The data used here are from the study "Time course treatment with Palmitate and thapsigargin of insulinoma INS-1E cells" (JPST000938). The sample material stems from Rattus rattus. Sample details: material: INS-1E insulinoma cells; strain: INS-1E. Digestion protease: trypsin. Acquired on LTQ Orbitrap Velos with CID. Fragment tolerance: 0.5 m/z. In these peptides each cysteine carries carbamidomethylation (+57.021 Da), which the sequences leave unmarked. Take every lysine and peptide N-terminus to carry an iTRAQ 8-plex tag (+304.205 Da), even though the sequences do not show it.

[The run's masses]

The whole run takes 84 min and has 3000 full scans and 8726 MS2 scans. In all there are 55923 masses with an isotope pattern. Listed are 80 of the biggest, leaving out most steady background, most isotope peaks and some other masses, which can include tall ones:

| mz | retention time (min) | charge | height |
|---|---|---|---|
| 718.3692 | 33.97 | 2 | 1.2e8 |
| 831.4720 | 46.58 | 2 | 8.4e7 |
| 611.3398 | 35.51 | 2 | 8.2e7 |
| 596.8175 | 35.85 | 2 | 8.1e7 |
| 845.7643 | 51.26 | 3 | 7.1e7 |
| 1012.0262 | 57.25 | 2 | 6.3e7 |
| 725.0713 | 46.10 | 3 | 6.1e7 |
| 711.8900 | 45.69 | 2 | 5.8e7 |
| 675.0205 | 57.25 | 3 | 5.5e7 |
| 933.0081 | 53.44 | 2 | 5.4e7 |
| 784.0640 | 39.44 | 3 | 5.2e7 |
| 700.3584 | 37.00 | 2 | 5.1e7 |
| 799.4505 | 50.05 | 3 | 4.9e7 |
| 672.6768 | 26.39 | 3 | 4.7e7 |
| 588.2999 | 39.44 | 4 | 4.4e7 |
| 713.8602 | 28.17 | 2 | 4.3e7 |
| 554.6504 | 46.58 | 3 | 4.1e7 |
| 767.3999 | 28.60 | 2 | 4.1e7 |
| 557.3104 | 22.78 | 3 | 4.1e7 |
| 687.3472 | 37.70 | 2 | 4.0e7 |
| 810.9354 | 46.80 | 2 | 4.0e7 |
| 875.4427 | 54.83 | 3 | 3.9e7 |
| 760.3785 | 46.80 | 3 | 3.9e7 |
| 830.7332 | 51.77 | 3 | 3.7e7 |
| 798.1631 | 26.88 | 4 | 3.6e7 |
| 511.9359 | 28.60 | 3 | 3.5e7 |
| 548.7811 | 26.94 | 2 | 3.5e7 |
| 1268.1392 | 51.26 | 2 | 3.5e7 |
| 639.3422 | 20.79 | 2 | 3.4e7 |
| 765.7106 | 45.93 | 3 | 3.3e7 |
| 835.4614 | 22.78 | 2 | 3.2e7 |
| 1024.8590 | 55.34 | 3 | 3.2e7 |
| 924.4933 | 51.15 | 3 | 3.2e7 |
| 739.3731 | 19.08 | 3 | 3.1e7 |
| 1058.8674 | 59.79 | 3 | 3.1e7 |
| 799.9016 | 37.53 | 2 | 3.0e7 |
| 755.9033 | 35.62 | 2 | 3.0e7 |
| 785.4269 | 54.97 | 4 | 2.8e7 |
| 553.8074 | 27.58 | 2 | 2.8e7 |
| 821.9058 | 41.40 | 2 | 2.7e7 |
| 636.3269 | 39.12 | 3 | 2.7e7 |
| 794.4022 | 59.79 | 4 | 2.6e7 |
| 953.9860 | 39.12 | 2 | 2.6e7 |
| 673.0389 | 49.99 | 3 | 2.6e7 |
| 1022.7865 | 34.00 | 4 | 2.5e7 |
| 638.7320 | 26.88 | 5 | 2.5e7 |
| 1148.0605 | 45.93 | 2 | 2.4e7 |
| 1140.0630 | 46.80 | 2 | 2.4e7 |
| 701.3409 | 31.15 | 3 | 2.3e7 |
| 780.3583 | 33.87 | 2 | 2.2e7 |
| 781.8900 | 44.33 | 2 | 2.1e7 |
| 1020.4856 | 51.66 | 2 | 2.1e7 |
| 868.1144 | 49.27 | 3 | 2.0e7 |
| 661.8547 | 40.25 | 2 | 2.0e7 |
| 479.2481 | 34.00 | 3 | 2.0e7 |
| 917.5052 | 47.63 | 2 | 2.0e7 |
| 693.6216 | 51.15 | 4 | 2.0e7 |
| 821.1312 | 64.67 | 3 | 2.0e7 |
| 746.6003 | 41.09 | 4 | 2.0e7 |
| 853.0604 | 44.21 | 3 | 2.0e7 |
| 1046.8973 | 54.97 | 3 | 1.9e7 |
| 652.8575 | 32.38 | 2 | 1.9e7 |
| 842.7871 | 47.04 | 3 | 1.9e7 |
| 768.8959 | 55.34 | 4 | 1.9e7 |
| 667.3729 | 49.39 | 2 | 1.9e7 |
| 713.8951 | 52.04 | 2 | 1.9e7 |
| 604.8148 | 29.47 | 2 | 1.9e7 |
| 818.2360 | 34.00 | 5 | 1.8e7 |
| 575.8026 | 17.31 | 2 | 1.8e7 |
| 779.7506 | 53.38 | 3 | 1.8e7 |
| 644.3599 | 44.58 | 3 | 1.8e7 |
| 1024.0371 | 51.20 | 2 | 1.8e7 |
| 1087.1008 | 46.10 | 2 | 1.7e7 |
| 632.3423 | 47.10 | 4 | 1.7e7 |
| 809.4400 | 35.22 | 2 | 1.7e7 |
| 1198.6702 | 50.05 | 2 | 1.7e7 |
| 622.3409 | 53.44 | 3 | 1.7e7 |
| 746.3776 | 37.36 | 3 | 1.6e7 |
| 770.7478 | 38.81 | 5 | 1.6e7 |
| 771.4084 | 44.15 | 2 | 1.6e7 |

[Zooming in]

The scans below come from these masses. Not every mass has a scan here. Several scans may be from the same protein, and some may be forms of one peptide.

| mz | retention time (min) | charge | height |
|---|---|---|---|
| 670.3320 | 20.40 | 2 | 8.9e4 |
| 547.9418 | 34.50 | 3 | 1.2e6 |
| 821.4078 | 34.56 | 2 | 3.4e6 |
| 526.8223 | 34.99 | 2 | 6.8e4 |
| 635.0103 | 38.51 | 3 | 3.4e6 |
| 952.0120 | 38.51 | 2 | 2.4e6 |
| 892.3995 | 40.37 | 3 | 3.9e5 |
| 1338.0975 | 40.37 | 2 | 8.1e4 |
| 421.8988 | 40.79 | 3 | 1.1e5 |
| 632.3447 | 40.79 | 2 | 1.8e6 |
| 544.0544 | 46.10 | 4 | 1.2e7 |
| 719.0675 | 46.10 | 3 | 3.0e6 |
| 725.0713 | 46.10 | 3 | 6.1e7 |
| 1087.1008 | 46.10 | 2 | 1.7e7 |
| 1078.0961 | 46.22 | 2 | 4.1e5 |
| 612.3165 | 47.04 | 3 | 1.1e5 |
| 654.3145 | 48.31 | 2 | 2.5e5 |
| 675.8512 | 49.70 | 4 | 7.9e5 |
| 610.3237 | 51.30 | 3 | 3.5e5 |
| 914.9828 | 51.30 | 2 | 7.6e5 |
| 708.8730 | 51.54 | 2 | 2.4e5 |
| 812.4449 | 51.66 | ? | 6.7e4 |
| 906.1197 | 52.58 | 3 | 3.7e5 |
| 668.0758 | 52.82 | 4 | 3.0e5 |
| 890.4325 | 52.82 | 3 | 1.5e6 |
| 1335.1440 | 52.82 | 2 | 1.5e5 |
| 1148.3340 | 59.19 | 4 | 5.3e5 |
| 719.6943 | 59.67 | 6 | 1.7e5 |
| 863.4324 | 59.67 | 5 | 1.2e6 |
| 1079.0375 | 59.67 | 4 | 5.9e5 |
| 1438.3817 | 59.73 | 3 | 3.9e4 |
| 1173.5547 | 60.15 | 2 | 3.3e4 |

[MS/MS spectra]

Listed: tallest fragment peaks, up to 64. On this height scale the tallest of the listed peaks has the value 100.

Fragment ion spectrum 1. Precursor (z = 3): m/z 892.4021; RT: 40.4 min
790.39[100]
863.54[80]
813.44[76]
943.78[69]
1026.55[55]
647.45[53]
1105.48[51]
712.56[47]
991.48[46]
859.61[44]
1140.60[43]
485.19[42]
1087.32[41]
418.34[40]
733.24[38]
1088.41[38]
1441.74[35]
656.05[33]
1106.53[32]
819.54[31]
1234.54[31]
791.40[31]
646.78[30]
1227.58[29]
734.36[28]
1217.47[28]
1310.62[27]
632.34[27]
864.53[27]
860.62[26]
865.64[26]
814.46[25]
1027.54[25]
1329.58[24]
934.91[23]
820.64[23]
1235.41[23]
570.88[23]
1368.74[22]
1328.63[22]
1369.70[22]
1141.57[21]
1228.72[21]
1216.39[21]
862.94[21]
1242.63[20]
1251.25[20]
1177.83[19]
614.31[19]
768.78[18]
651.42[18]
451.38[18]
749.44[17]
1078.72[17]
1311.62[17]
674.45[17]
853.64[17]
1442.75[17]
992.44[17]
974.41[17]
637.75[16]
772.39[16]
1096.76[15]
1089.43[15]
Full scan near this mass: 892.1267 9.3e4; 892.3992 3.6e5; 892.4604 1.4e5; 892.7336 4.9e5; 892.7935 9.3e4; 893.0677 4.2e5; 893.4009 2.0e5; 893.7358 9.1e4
Peptide: LGGDSEYNSTLENNSGTM[Oxidation]YM[Oxidation]R (0.99)
Annotation: 790.39: y6, 863.54: b6, 943.78: b15++, 1026.55: b7, 647.45: b4, 1105.48: y9, 712.56: b11-H2O++, 991.48: y8, 1140.60: b8, 485.19: y3, 1087.32: b18-H2O++, 418.34: b1, 733.24: y5, 1441.74: b11, 656.05: b10-H2O++, 1106.53: y9 isotope, 1234.54: y10, 791.40: y6 isotope, 1227.58: b9, 1217.47: y10-NH3, 1310.62: b10-H2O, 632.34: y4, 864.53: b6 isotope, 1027.54: b7 isotope, 1329.58: y11-H2O, 1235.41: y10 isotope, 1328.63: b10, 1141.57: b8 isotope, 1228.72: b9 isotope, 1251.25: b20++, 1177.83: b19++, 614.31: y4-H2O or b9++, 768.78: y13++, 1311.62: b10-H2O isotope, 674.45: y11++, 1442.75: b11 isotope, 992.44: y8 isotope, 974.41: y8-NH3, 772.39: y6-H2O

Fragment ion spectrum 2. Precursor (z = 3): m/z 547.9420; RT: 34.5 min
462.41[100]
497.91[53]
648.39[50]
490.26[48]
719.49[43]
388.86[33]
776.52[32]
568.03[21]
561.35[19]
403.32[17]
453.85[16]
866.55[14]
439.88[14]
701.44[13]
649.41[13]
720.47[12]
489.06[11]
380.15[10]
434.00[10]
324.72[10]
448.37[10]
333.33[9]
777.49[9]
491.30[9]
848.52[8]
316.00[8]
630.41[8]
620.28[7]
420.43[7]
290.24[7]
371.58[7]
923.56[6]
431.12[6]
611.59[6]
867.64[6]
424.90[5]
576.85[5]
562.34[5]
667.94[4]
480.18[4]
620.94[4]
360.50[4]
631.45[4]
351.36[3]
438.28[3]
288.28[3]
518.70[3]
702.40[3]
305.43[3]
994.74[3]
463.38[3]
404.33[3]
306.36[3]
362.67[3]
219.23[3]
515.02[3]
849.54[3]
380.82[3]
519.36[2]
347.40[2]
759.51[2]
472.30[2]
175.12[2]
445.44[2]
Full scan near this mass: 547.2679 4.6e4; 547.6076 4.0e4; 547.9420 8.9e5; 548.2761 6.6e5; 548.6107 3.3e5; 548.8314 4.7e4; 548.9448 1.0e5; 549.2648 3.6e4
Peptide: DNNQFASASLDR (0.99)
Annotation: 462.41: b5++, 497.91: y9++ or b6++, 648.39: y6 or b3, 490.26: y4, 719.49: y7, 388.86: b4++, 776.52: b4, 568.03: b8-H2O++, 561.35: y5, 403.32: y3, 866.55: y8, 701.44: y7-H2O, 720.47: y7 isotope, 489.06: y9-H2O++ or b6-H2O++, 434.00: y8++, 324.72: y6++, 777.49: b4 isotope, 491.30: y4 isotope, 848.52: y8-H2O, 420.43: b1, 290.24: y2, 923.56: b5, 867.64: y8 isotope, 576.85: b8++, 562.34: y5 isotope, 667.94: b10-H2O++, 360.50: y7++, 404.33: y3 isotope, 849.54: y8-H2O isotope, 759.51: b4-NH3, 472.30: y4-H2O, 175.12: y1

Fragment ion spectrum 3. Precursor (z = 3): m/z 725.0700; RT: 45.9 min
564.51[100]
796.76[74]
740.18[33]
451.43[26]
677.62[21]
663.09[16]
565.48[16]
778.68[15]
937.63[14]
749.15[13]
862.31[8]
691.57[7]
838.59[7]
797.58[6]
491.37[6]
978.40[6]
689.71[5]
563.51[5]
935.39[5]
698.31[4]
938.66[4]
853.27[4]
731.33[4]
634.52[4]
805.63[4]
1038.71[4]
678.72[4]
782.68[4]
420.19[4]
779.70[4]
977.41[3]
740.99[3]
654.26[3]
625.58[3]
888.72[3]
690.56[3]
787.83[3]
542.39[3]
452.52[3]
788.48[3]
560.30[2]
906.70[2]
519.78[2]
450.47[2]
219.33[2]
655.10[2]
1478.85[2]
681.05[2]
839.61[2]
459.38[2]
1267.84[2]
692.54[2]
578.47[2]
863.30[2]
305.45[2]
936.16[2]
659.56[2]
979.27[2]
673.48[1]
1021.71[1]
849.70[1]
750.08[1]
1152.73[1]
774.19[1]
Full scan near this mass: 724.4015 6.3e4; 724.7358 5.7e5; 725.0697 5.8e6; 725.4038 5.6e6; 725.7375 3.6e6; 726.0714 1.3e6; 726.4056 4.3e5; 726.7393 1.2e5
Peptide: DASLM[Oxidation]VTNDGATILK (0.99)
Annotation: 564.51: y2, 796.76: b13-H2O++, 740.18: b12-H2O++, 451.43: y1, 677.62: y3, 663.09: b10++, 565.48: y2 isotope, 778.68: y4, 937.63: b6, 749.15: b12++, 862.31: b14++, 691.57: b4, 838.59: b5, 491.37: b2, 938.66: b6 isotope, 634.52: b9++, 805.63: b13++, 1038.71: b7, 678.72: y3 isotope, 779.70: y4 isotope, 625.58: b9-H2O++, 888.72: y6-H2O, 452.52: y1 isotope, 906.70: y6, 839.61: b5 isotope, 692.54: b4 isotope, 578.47: b3, 1021.71: y7, 849.70: y5, 1152.73: b8

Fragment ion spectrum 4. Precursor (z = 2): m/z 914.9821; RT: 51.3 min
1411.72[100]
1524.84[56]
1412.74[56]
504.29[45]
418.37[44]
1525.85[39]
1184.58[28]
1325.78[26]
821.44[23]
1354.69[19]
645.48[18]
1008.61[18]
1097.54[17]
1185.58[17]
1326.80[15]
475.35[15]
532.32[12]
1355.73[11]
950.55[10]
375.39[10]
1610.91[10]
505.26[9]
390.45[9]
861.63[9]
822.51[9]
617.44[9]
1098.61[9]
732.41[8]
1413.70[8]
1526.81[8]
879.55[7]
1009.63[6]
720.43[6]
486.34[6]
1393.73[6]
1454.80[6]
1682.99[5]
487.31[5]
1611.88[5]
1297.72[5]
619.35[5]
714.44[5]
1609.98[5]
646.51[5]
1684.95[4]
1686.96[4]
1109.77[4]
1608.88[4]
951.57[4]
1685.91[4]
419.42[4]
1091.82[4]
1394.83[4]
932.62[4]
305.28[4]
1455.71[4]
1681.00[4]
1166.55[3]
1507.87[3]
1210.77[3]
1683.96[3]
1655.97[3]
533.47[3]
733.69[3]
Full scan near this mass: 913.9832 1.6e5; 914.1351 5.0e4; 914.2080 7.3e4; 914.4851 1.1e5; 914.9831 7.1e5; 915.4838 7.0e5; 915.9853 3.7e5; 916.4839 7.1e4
Peptide: IGGLSFETTDESLR (0.99)
Annotation: 1411.72: y13, 1412.74: y13 isotope, 504.29: y4, 418.37: b1, 1184.58: y10, 1325.78: b10, 821.44: y7, 1354.69: y12, 645.48: b4, 1008.61: b7, 1097.54: y9, 1185.58: y10 isotope, 1326.80: b10 isotope, 475.35: b2, 532.32: b3, 1355.73: y12 isotope, 950.55: y8, 375.39: y3, 505.26: y4 isotope, 390.45: a1, 861.63: b6-H2O, 822.51: y7 isotope, 617.44: a4, 1098.61: y9 isotope, 732.41: b5, 879.55: b6, 1009.63: b7 isotope, 720.43: y6, 486.34: y4-H2O, 1393.73: y13-H2O, 1454.80: b11, 619.35: y5, 714.44: b5-H2O, 646.51: b4 isotope, 1109.77: b8, 951.57: y8 isotope, 419.42: b1 isotope, 1394.83: y13-H2O isotope, 932.62: y8-H2O, 1455.71: b11 isotope, 1166.55: y10-H2O, 1210.77: b9, 533.47: b3 isotope

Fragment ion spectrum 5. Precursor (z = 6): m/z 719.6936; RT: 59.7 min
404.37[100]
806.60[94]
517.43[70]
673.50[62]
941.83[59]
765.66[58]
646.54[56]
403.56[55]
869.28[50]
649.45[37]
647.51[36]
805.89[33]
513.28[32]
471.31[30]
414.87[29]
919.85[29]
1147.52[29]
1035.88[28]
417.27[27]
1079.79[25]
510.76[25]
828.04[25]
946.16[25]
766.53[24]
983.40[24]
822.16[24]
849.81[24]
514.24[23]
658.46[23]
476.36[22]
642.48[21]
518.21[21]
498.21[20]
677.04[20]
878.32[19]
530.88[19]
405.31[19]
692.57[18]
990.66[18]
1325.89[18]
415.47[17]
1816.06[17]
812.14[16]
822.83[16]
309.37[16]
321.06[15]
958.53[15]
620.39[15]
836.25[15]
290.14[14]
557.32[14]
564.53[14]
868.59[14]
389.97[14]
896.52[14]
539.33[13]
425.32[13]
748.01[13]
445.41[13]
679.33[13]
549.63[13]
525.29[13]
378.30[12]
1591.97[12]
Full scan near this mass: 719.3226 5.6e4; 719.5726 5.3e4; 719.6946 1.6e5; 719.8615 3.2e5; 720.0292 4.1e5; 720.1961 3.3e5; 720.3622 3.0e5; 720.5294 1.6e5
Peptide: VLECLASGIVM[Oxidation]PDGSGIYDPCEKEATDAIGHLDR (0.90)
Annotation: 404.37: b1, 806.60: b4, 517.43: b2, 765.66: y17+++, 646.54: b3, 403.56: y3, 1147.52: y17++, 1079.79: y27+++, 822.16: y19+++, 405.31: b1 isotope, 692.57: y6-H2O, 990.66: b6, 290.14: y2, 896.52: y8

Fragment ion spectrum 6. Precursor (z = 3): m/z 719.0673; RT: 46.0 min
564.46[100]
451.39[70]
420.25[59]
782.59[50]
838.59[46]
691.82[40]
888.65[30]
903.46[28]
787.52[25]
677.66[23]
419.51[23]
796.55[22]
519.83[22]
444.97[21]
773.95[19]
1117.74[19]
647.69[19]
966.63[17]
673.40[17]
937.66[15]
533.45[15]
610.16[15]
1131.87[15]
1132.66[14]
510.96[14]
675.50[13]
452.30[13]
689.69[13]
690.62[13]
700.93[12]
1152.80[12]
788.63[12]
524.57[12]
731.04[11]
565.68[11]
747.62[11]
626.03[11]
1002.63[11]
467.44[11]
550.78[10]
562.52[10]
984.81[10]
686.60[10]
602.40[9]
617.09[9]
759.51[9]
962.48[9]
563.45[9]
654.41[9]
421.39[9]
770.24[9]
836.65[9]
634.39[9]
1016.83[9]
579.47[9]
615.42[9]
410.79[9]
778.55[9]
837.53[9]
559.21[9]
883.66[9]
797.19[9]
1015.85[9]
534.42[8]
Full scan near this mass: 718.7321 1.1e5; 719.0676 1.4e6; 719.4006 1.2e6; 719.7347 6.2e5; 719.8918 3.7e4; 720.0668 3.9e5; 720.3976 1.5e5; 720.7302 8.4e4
Peptide: DASLM[Oxidation]VTNDGAT[Dehydrated]ILK (0.25) or DASLM[Oxidation]VTND[Dehydrated]GATILK (0.25) or anything else (0.50)
These differ only in where the modification sits.
Annotation (first sequence): 564.46: y2, 451.39: y1, 420.25: b1, 838.59: b5, 888.65: y6, 677.66: y3, 796.55: b13++, 519.83: b7++, 1117.74: y8, 937.66: b6, 610.16: y9++, 452.30: y1 isotope, 1152.80: b8, 421.39: b1 isotope, 634.39: b9++

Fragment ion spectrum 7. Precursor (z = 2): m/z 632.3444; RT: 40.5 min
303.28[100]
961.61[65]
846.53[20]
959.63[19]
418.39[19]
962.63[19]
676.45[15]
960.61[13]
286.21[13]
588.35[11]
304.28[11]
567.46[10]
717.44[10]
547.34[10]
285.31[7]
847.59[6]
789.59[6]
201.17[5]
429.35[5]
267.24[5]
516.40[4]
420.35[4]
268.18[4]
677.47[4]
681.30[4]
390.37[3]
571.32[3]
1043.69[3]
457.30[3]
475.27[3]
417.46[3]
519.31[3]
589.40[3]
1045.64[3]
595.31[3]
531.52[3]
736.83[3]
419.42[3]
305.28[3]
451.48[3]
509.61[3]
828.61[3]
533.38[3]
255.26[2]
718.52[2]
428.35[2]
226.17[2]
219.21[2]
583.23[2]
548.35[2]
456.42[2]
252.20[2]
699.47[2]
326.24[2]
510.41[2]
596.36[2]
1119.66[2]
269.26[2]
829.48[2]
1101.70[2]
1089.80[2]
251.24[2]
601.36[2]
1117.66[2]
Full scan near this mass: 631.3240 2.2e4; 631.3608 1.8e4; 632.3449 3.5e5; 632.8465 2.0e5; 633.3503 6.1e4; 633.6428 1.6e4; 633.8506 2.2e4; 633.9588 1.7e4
Peptide: LEELGDQR (0.99)
Annotation: 303.28: y2, 961.61: b6, 846.53: b5 or y7, 418.39: b1, 962.63: b6 isotope, 676.45: b3, 286.21: y2-NH3, 588.35: y5, 717.44: y6, 547.34: b2, 285.31: y2-H2O, 789.59: b4, 677.47: b3 isotope, 390.37: a1, 571.32: y5-NH3, 457.30: y4-H2O, 475.27: y4, 589.40: y5 isotope, 419.42: b1 isotope, 718.52: y6 isotope, 548.35: b2 isotope, 699.47: y6-H2O, 1089.80: b7

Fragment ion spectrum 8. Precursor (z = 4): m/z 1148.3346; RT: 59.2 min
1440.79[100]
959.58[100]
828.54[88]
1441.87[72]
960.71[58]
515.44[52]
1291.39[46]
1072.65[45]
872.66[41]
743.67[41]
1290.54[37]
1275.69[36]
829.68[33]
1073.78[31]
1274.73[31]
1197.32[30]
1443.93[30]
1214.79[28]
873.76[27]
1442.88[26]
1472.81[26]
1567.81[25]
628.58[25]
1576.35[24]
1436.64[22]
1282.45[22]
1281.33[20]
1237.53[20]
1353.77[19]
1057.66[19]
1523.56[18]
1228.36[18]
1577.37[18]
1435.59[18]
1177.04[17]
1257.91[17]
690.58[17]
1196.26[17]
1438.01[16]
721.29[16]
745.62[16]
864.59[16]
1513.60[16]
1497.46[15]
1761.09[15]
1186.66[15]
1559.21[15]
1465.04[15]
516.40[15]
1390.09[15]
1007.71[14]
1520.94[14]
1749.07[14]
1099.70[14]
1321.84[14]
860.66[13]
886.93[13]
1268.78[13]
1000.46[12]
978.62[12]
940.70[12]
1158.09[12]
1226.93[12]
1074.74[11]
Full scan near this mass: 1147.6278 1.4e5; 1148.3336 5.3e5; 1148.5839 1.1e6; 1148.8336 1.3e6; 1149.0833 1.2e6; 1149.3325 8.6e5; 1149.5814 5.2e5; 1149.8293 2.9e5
Peptide: none found

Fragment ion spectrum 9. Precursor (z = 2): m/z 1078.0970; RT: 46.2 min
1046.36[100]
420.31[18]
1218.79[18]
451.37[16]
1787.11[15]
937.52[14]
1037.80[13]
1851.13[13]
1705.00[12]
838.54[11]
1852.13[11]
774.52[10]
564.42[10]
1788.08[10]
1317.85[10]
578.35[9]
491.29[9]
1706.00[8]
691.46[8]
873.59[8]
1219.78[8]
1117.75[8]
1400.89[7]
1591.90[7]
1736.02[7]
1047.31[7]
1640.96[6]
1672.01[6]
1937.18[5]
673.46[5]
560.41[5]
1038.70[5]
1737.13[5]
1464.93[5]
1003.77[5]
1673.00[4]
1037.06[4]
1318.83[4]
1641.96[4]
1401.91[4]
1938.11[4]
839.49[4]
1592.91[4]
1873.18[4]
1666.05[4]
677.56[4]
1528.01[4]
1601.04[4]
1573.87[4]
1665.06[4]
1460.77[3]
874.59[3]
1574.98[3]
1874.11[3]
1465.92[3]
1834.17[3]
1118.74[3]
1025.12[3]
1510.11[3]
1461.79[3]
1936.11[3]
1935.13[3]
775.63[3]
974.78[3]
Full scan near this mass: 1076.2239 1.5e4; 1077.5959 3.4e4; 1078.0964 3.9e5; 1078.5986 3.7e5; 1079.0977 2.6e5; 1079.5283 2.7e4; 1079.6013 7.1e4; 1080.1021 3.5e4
Peptide: DASLM[Oxidation]VTNDGAT[Dehydrated]ILK (0.45) or DASLM[Oxidation]VTND[Dehydrated]GATILK (0.40) or anything else (0.15)
These differ only in where the modification sits.
Annotation (first sequence): 420.31: b1, 1218.79: y9, 451.37: y1, 937.52: b6, 1705.00: b14, 838.54: b5, 564.42: y2, 1317.85: y10, 578.35: b3, 491.29: b2, 1706.00: b14 isotope, 691.46: b4, 1219.78: y9 isotope, 1117.75: y8, 1591.90: b13, 1736.02: y14, 673.46: b4-H2O, 560.41: b3-H2O, 1737.13: y14 isotope, 1464.93: y11, 1003.77: y7, 1318.83: y10 isotope, 839.49: b5 isotope, 1592.91: b13 isotope, 1666.05: y13 isotope, 677.56: y3, 1573.87: b13-H2O, 1665.06: y13, 1460.77: b12-H2O, 1465.92: y11 isotope, 1118.74: y8 isotope

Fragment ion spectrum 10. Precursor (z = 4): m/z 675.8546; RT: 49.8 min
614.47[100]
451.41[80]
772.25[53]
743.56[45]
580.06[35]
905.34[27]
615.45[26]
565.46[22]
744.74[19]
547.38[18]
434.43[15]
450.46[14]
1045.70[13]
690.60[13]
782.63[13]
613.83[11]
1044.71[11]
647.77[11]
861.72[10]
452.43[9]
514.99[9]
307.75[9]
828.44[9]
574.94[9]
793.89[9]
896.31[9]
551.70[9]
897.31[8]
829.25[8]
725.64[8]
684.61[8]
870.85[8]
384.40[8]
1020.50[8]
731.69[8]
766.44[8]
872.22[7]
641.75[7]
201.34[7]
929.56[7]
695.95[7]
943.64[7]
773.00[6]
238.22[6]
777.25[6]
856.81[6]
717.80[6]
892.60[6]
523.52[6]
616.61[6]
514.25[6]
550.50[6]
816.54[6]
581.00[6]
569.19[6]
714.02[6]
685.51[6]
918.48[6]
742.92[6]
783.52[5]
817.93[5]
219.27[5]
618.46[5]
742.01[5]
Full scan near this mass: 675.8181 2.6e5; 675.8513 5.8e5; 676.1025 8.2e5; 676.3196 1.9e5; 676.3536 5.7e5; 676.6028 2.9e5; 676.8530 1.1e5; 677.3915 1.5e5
Peptide: EIDPGTQLYTM[Oxidation]TSSLEYK (0.99)
Annotation: 614.47: y2, 451.41: y1, 772.25: y10++, 743.56: y3, 580.06: b8++, 615.45: y2 isotope, 744.74: y3 isotope, 547.38: b2, 434.43: b1 or y1-NH3, 1045.70: b7, 690.60: y9++, 452.43: y1 isotope, 307.75: y2++, 828.44: y11++, 943.64: y5, 892.60: y12++, 816.54: b5

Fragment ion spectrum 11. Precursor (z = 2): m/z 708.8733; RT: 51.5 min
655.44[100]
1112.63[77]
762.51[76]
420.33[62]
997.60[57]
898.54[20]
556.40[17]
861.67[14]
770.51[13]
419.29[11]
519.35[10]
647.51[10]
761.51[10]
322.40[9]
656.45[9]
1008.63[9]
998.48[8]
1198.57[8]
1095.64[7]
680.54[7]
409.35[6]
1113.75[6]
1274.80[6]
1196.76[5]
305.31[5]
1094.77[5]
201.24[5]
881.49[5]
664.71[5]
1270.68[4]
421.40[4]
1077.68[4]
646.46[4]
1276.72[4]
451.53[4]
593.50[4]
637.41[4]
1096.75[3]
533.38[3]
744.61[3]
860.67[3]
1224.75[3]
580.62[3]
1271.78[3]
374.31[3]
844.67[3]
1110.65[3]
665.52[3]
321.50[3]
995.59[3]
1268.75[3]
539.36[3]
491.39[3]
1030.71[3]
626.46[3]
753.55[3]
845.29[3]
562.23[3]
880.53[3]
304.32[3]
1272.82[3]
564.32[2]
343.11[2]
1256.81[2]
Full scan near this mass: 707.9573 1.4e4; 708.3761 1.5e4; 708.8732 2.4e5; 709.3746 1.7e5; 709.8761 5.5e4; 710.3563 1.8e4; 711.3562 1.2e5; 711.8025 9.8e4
Peptide: DVQDVFSFR (0.99)
Annotation: 655.44: y5, 762.51: b4, 420.33: b1, 997.60: y8, 898.54: y7, 556.40: y4, 861.67: b5, 770.51: y6, 519.35: b2, 647.51: b3, 322.40: y2, 656.45: y5 isotope, 1008.63: b6, 998.48: y8 isotope, 1095.64: b7, 409.35: y3, 305.31: y2-NH3, 881.49: y7-NH3, 421.40: b1 isotope, 1077.68: b7-H2O, 637.41: y5-H2O, 1096.75: b7 isotope, 744.61: b4-H2O, 1224.75: b8-H2O, 539.36: y4-NH3, 491.39: a2, 753.55: y6-NH3, 880.53: y7-H2O, 304.32: y2-H2O

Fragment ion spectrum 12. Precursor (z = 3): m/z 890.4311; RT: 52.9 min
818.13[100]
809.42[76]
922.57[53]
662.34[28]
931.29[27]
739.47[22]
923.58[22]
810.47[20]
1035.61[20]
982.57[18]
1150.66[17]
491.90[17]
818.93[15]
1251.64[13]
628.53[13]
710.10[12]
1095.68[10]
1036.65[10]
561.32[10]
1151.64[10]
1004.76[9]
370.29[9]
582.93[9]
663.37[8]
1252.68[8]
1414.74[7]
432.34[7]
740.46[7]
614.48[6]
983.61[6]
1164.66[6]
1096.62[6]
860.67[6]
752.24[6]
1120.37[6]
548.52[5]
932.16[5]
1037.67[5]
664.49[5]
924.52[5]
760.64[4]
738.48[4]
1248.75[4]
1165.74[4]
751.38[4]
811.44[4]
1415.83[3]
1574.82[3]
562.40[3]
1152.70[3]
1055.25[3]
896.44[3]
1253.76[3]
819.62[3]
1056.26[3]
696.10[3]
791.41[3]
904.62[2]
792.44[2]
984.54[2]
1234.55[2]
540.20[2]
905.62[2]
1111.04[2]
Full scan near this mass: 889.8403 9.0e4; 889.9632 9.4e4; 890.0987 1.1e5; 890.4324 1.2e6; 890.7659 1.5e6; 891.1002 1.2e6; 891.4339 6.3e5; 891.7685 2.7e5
Peptide: RYDQDLCYTDILFTEQER (0.99)
Annotation: 818.13: b10++, 809.42: y6, 922.57: y7, 662.34: y5, 931.29: b12++, 739.47: b3, 923.58: y7 isotope, 810.47: y6 isotope, 1035.61: y8, 982.57: b5, 1150.66: y9, 491.90: b5++, 1251.64: y10, 628.53: b7++, 710.10: b8++, 1095.68: b6, 1036.65: y8 isotope, 561.32: y4, 1151.64: y9 isotope, 1004.76: b13++, 370.29: b3++, 663.37: y5 isotope, 1252.68: y10 isotope, 1414.74: y11, 432.34: y3, 740.46: b3 isotope, 983.61: b5 isotope, 1096.62: b6 isotope, 548.52: b6++, 760.64: b9++, 751.38: b9-H2O++, 1415.83: y11 isotope, 1574.82: y12, 562.40: y4 isotope, 1055.25: b14++, 791.41: y6-H2O

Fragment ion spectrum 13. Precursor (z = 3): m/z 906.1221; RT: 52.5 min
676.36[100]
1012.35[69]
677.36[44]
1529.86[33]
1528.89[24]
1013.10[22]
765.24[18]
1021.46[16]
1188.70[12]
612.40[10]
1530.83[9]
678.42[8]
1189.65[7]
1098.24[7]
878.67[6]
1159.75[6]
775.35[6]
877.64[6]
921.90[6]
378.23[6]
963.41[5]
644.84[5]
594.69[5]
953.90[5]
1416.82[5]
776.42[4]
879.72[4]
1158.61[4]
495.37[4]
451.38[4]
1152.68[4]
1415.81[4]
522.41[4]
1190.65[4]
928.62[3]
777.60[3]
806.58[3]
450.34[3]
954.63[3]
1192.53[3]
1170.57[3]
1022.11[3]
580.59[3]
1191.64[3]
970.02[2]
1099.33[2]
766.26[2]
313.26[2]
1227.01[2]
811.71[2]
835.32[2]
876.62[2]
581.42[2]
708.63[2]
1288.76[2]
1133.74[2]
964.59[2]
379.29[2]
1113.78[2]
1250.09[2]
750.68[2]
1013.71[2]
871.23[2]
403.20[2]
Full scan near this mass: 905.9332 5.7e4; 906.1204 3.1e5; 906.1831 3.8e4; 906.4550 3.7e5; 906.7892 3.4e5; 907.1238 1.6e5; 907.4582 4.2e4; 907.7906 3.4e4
Peptide: LYTEEAFEQLPQSTVPEM[Oxidation]QR (0.99)
Annotation: 676.36: y5, 1012.35: b15-H2O++, 677.36: y5 isotope, 1528.89: b10, 765.24: b10++, 1021.46: b15++, 1188.70: y10, 1189.65: y10 isotope, 775.35: y6, 877.64: b12++, 963.41: y8, 1158.61: b7, 1415.81: b9, 450.34: y3, 1170.57: y10-H2O, 876.62: y7, 964.59: y8 isotope

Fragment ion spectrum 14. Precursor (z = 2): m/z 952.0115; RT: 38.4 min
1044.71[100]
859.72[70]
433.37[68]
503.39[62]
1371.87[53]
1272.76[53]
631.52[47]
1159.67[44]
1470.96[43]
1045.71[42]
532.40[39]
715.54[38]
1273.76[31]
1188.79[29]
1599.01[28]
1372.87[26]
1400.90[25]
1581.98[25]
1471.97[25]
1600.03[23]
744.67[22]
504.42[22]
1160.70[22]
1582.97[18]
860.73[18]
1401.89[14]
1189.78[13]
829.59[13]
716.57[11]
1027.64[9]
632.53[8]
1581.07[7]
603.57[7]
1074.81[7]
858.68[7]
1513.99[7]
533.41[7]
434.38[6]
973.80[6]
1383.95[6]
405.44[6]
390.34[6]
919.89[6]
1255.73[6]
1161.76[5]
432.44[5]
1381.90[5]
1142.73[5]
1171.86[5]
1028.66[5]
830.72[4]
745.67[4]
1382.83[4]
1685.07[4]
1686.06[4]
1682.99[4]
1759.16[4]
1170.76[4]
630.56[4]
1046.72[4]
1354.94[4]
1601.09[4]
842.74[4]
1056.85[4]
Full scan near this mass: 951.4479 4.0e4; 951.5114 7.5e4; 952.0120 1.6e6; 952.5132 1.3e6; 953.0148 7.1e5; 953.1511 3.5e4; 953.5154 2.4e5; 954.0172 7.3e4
Peptide: QVVIDNTNPDIQSR (0.99)
Annotation: 1044.71: y9, 859.72: b5, 433.37: b1, 503.39: y4, 1371.87: y12, 1272.76: y11, 631.52: b3, 1159.67: y10, 1470.96: y13, 1045.71: y9 isotope, 532.40: b2, 715.54: y6, 1273.76: y11 isotope, 1188.79: b8, 1372.87: y12 isotope, 1400.90: b10, 1471.97: y13 isotope, 744.67: b4, 1160.70: y10 isotope, 860.73: b5 isotope, 1401.89: b10 isotope, 1189.78: b8 isotope, 829.59: y7, 716.57: y6 isotope, 1027.64: y9-NH3, 632.53: b3 isotope, 603.57: a3, 1074.81: b7, 1513.99: b11, 533.41: b2 isotope, 434.38: b1 isotope, 973.80: b6, 1383.95: b10-NH3, 405.44: a1, 390.34: y3, 1255.73: y11-NH3, 1142.73: y10-NH3, 1171.86: b8-NH3, 1028.66: y9-NH3 isotope, 830.72: y7 isotope, 745.67: b4 isotope, 1170.76: b8-H2O, 1354.94: y12-NH3, 842.74: b5-NH3, 1056.85: b7-H2O

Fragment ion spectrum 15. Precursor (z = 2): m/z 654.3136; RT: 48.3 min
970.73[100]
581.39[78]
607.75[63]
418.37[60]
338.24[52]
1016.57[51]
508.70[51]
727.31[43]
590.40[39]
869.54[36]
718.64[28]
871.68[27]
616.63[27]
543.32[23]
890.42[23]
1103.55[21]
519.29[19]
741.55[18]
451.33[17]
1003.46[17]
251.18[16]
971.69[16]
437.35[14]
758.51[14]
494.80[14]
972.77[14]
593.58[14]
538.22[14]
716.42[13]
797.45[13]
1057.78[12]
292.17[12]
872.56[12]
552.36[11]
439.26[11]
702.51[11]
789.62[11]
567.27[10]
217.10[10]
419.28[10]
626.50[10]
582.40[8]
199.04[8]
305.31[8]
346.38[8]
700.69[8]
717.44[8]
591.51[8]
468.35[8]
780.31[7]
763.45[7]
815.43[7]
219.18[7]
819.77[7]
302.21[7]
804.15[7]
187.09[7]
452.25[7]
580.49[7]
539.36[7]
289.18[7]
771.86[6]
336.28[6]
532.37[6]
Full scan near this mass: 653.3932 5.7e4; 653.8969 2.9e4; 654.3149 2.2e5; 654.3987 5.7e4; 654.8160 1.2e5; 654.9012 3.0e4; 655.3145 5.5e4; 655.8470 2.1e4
Peptide: LYCQFSEG (0.99)
Annotation: 581.39: b2, 418.37: b1, 1016.57: b5, 727.31: y6, 869.54: b4, 890.42: y7, 1103.55: b6, 741.55: b3, 292.17: y3, 439.26: y4, 567.27: y5, 419.28: b1 isotope, 582.40: b2 isotope, 187.09: y2-H2O

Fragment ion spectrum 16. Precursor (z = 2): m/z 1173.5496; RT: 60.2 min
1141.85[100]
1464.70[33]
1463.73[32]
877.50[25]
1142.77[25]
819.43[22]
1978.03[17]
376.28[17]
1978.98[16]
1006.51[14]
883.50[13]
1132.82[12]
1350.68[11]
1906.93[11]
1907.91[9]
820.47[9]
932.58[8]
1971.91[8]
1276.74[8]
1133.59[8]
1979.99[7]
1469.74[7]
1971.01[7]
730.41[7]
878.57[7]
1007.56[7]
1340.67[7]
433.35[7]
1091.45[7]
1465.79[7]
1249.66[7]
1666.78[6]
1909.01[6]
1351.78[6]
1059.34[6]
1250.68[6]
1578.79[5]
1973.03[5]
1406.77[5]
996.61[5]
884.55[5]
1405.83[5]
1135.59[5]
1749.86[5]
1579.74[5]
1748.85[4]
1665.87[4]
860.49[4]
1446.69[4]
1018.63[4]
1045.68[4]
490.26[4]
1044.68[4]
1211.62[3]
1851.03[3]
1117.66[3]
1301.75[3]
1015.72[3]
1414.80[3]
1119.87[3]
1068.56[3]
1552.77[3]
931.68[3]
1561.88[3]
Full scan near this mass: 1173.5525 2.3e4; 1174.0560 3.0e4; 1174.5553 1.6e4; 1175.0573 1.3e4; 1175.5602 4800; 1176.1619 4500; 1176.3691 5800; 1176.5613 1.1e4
Peptide: AGTM[Oxidation]SDLTNEEFRFNFF (0.99)
Annotation: 1464.70: y11 isotope, 1463.73: y11, 877.50: y6, 376.28: b1, 1006.51: y7, 883.50: b6, 1350.68: y10, 1971.91: y16 isotope, 1469.74: b11, 1971.01: y16, 730.41: y5, 878.57: y6 isotope, 1007.56: y7 isotope, 1340.67: b10, 433.35: b2, 1249.66: y9, 1351.78: y10 isotope, 1250.68: y9 isotope, 1578.79: y12, 996.61: b7, 884.55: b6 isotope, 1135.59: y8, 1579.74: y12 isotope, 1665.87: y13, 860.49: y6-NH3, 1446.69: y11-NH3, 1211.62: b9, 1117.66: y8-H2O

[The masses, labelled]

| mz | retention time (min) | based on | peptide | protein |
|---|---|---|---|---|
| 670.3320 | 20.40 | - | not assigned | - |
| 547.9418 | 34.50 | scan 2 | DNNQFASASLDR | Copb2 |
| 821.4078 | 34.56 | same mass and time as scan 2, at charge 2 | DNNQFASASLDR | Copb2 |
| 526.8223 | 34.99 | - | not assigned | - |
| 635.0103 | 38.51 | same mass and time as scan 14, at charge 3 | QVVIDNTNPDIQSR | Pnkp |
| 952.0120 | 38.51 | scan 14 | QVVIDNTNPDIQSR | Pnkp |
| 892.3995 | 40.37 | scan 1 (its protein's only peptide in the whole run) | LGGDSEYNSTLENNSGTM[Oxidation]YM[Oxidation]R | Bptf (rests on one peptide) |
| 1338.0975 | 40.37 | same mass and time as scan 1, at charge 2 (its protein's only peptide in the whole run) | LGGDSEYNSTLENNSGTM[Oxidation]YM[Oxidation]R | Bptf (rests on one peptide) |
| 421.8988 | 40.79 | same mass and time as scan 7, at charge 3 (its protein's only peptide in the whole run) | LEELGDQR | Itpr1 (rests on one peptide) |
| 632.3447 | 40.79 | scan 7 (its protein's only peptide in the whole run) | LEELGDQR | Itpr1 (rests on one peptide) |
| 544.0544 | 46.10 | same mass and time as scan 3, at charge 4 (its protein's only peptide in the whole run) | DASLM[Oxidation]VTNDGATILK | Cct2 (rests on one peptide) |
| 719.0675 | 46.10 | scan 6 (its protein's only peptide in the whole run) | DASLM[Oxidation]VTNDGAT[Dehydrated]ILK (only a guess) | Cct2, if the peptide is right (rests on one peptide) |
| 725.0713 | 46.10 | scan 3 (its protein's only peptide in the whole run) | DASLM[Oxidation]VTNDGATILK | Cct2 (rests on one peptide) |
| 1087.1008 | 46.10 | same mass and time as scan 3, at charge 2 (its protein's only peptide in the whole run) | DASLM[Oxidation]VTNDGATILK | Cct2 (rests on one peptide) |
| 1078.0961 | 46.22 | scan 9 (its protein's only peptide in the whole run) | DASLM[Oxidation]VTNDGAT[Dehydrated]ILK (site uncertain) | Cct2 (rests on one peptide) |
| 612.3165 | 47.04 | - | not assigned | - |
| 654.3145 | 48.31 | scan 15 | LYCQFSEG | Pnkp |
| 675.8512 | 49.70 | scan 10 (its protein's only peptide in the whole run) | EIDPGTQLYTM[Oxidation]TSSLEYK | Alcam (rests on one peptide) |
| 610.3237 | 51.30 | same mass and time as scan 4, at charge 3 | IGGLSFETTDESLR | Hnrnpa1 |
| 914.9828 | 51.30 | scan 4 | IGGLSFETTDESLR | Hnrnpa1 |
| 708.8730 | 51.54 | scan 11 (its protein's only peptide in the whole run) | DVQDVFSFR | Stat2 (rests on one peptide) |
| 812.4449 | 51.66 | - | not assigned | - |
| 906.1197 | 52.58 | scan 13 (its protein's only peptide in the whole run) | LYTEEAFEQLPQSTVPEM[Oxidation]QR | Dhx35 (rests on one peptide) |
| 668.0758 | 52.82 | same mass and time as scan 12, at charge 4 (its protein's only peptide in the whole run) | RYDQDLCYTDILFTEQER | Eftud2 (rests on one peptide) |
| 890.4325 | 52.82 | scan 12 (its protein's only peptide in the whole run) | RYDQDLCYTDILFTEQER | Eftud2 (rests on one peptide) |
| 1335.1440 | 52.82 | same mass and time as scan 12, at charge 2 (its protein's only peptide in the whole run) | RYDQDLCYTDILFTEQER | Eftud2 (rests on one peptide) |
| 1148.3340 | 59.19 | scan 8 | not assigned | - |
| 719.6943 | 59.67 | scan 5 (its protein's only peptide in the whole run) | VLECLASGIVM[Oxidation]PDGSGIYDPCEKEATDAIGHLDR | Ilf3 (rests on one peptide) |
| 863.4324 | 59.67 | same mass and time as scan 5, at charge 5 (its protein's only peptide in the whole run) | VLECLASGIVM[Oxidation]PDGSGIYDPCEKEATDAIGHLDR | Ilf3 (rests on one peptide) |
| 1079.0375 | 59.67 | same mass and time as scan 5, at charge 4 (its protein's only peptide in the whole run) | VLECLASGIVM[Oxidation]PDGSGIYDPCEKEATDAIGHLDR | Ilf3 (rests on one peptide) |
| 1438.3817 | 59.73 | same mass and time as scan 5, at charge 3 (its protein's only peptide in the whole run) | VLECLASGIVM[Oxidation]PDGSGIYDPCEKEATDAIGHLDR | Ilf3 (rests on one peptide) |
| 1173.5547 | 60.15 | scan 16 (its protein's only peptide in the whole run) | AGTM[Oxidation]SDLTNEEFRFNFF | C7h8orf33 (rests on one peptide) |

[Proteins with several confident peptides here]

- Scans 14 and 15: 2 peptides of Bifunctional polynucleotide phosphatase/kinase (Pnkp, Q6AXV0, Rattus norvegicus). These scans cover residues 417-430 and 515-522 of its 522 residues.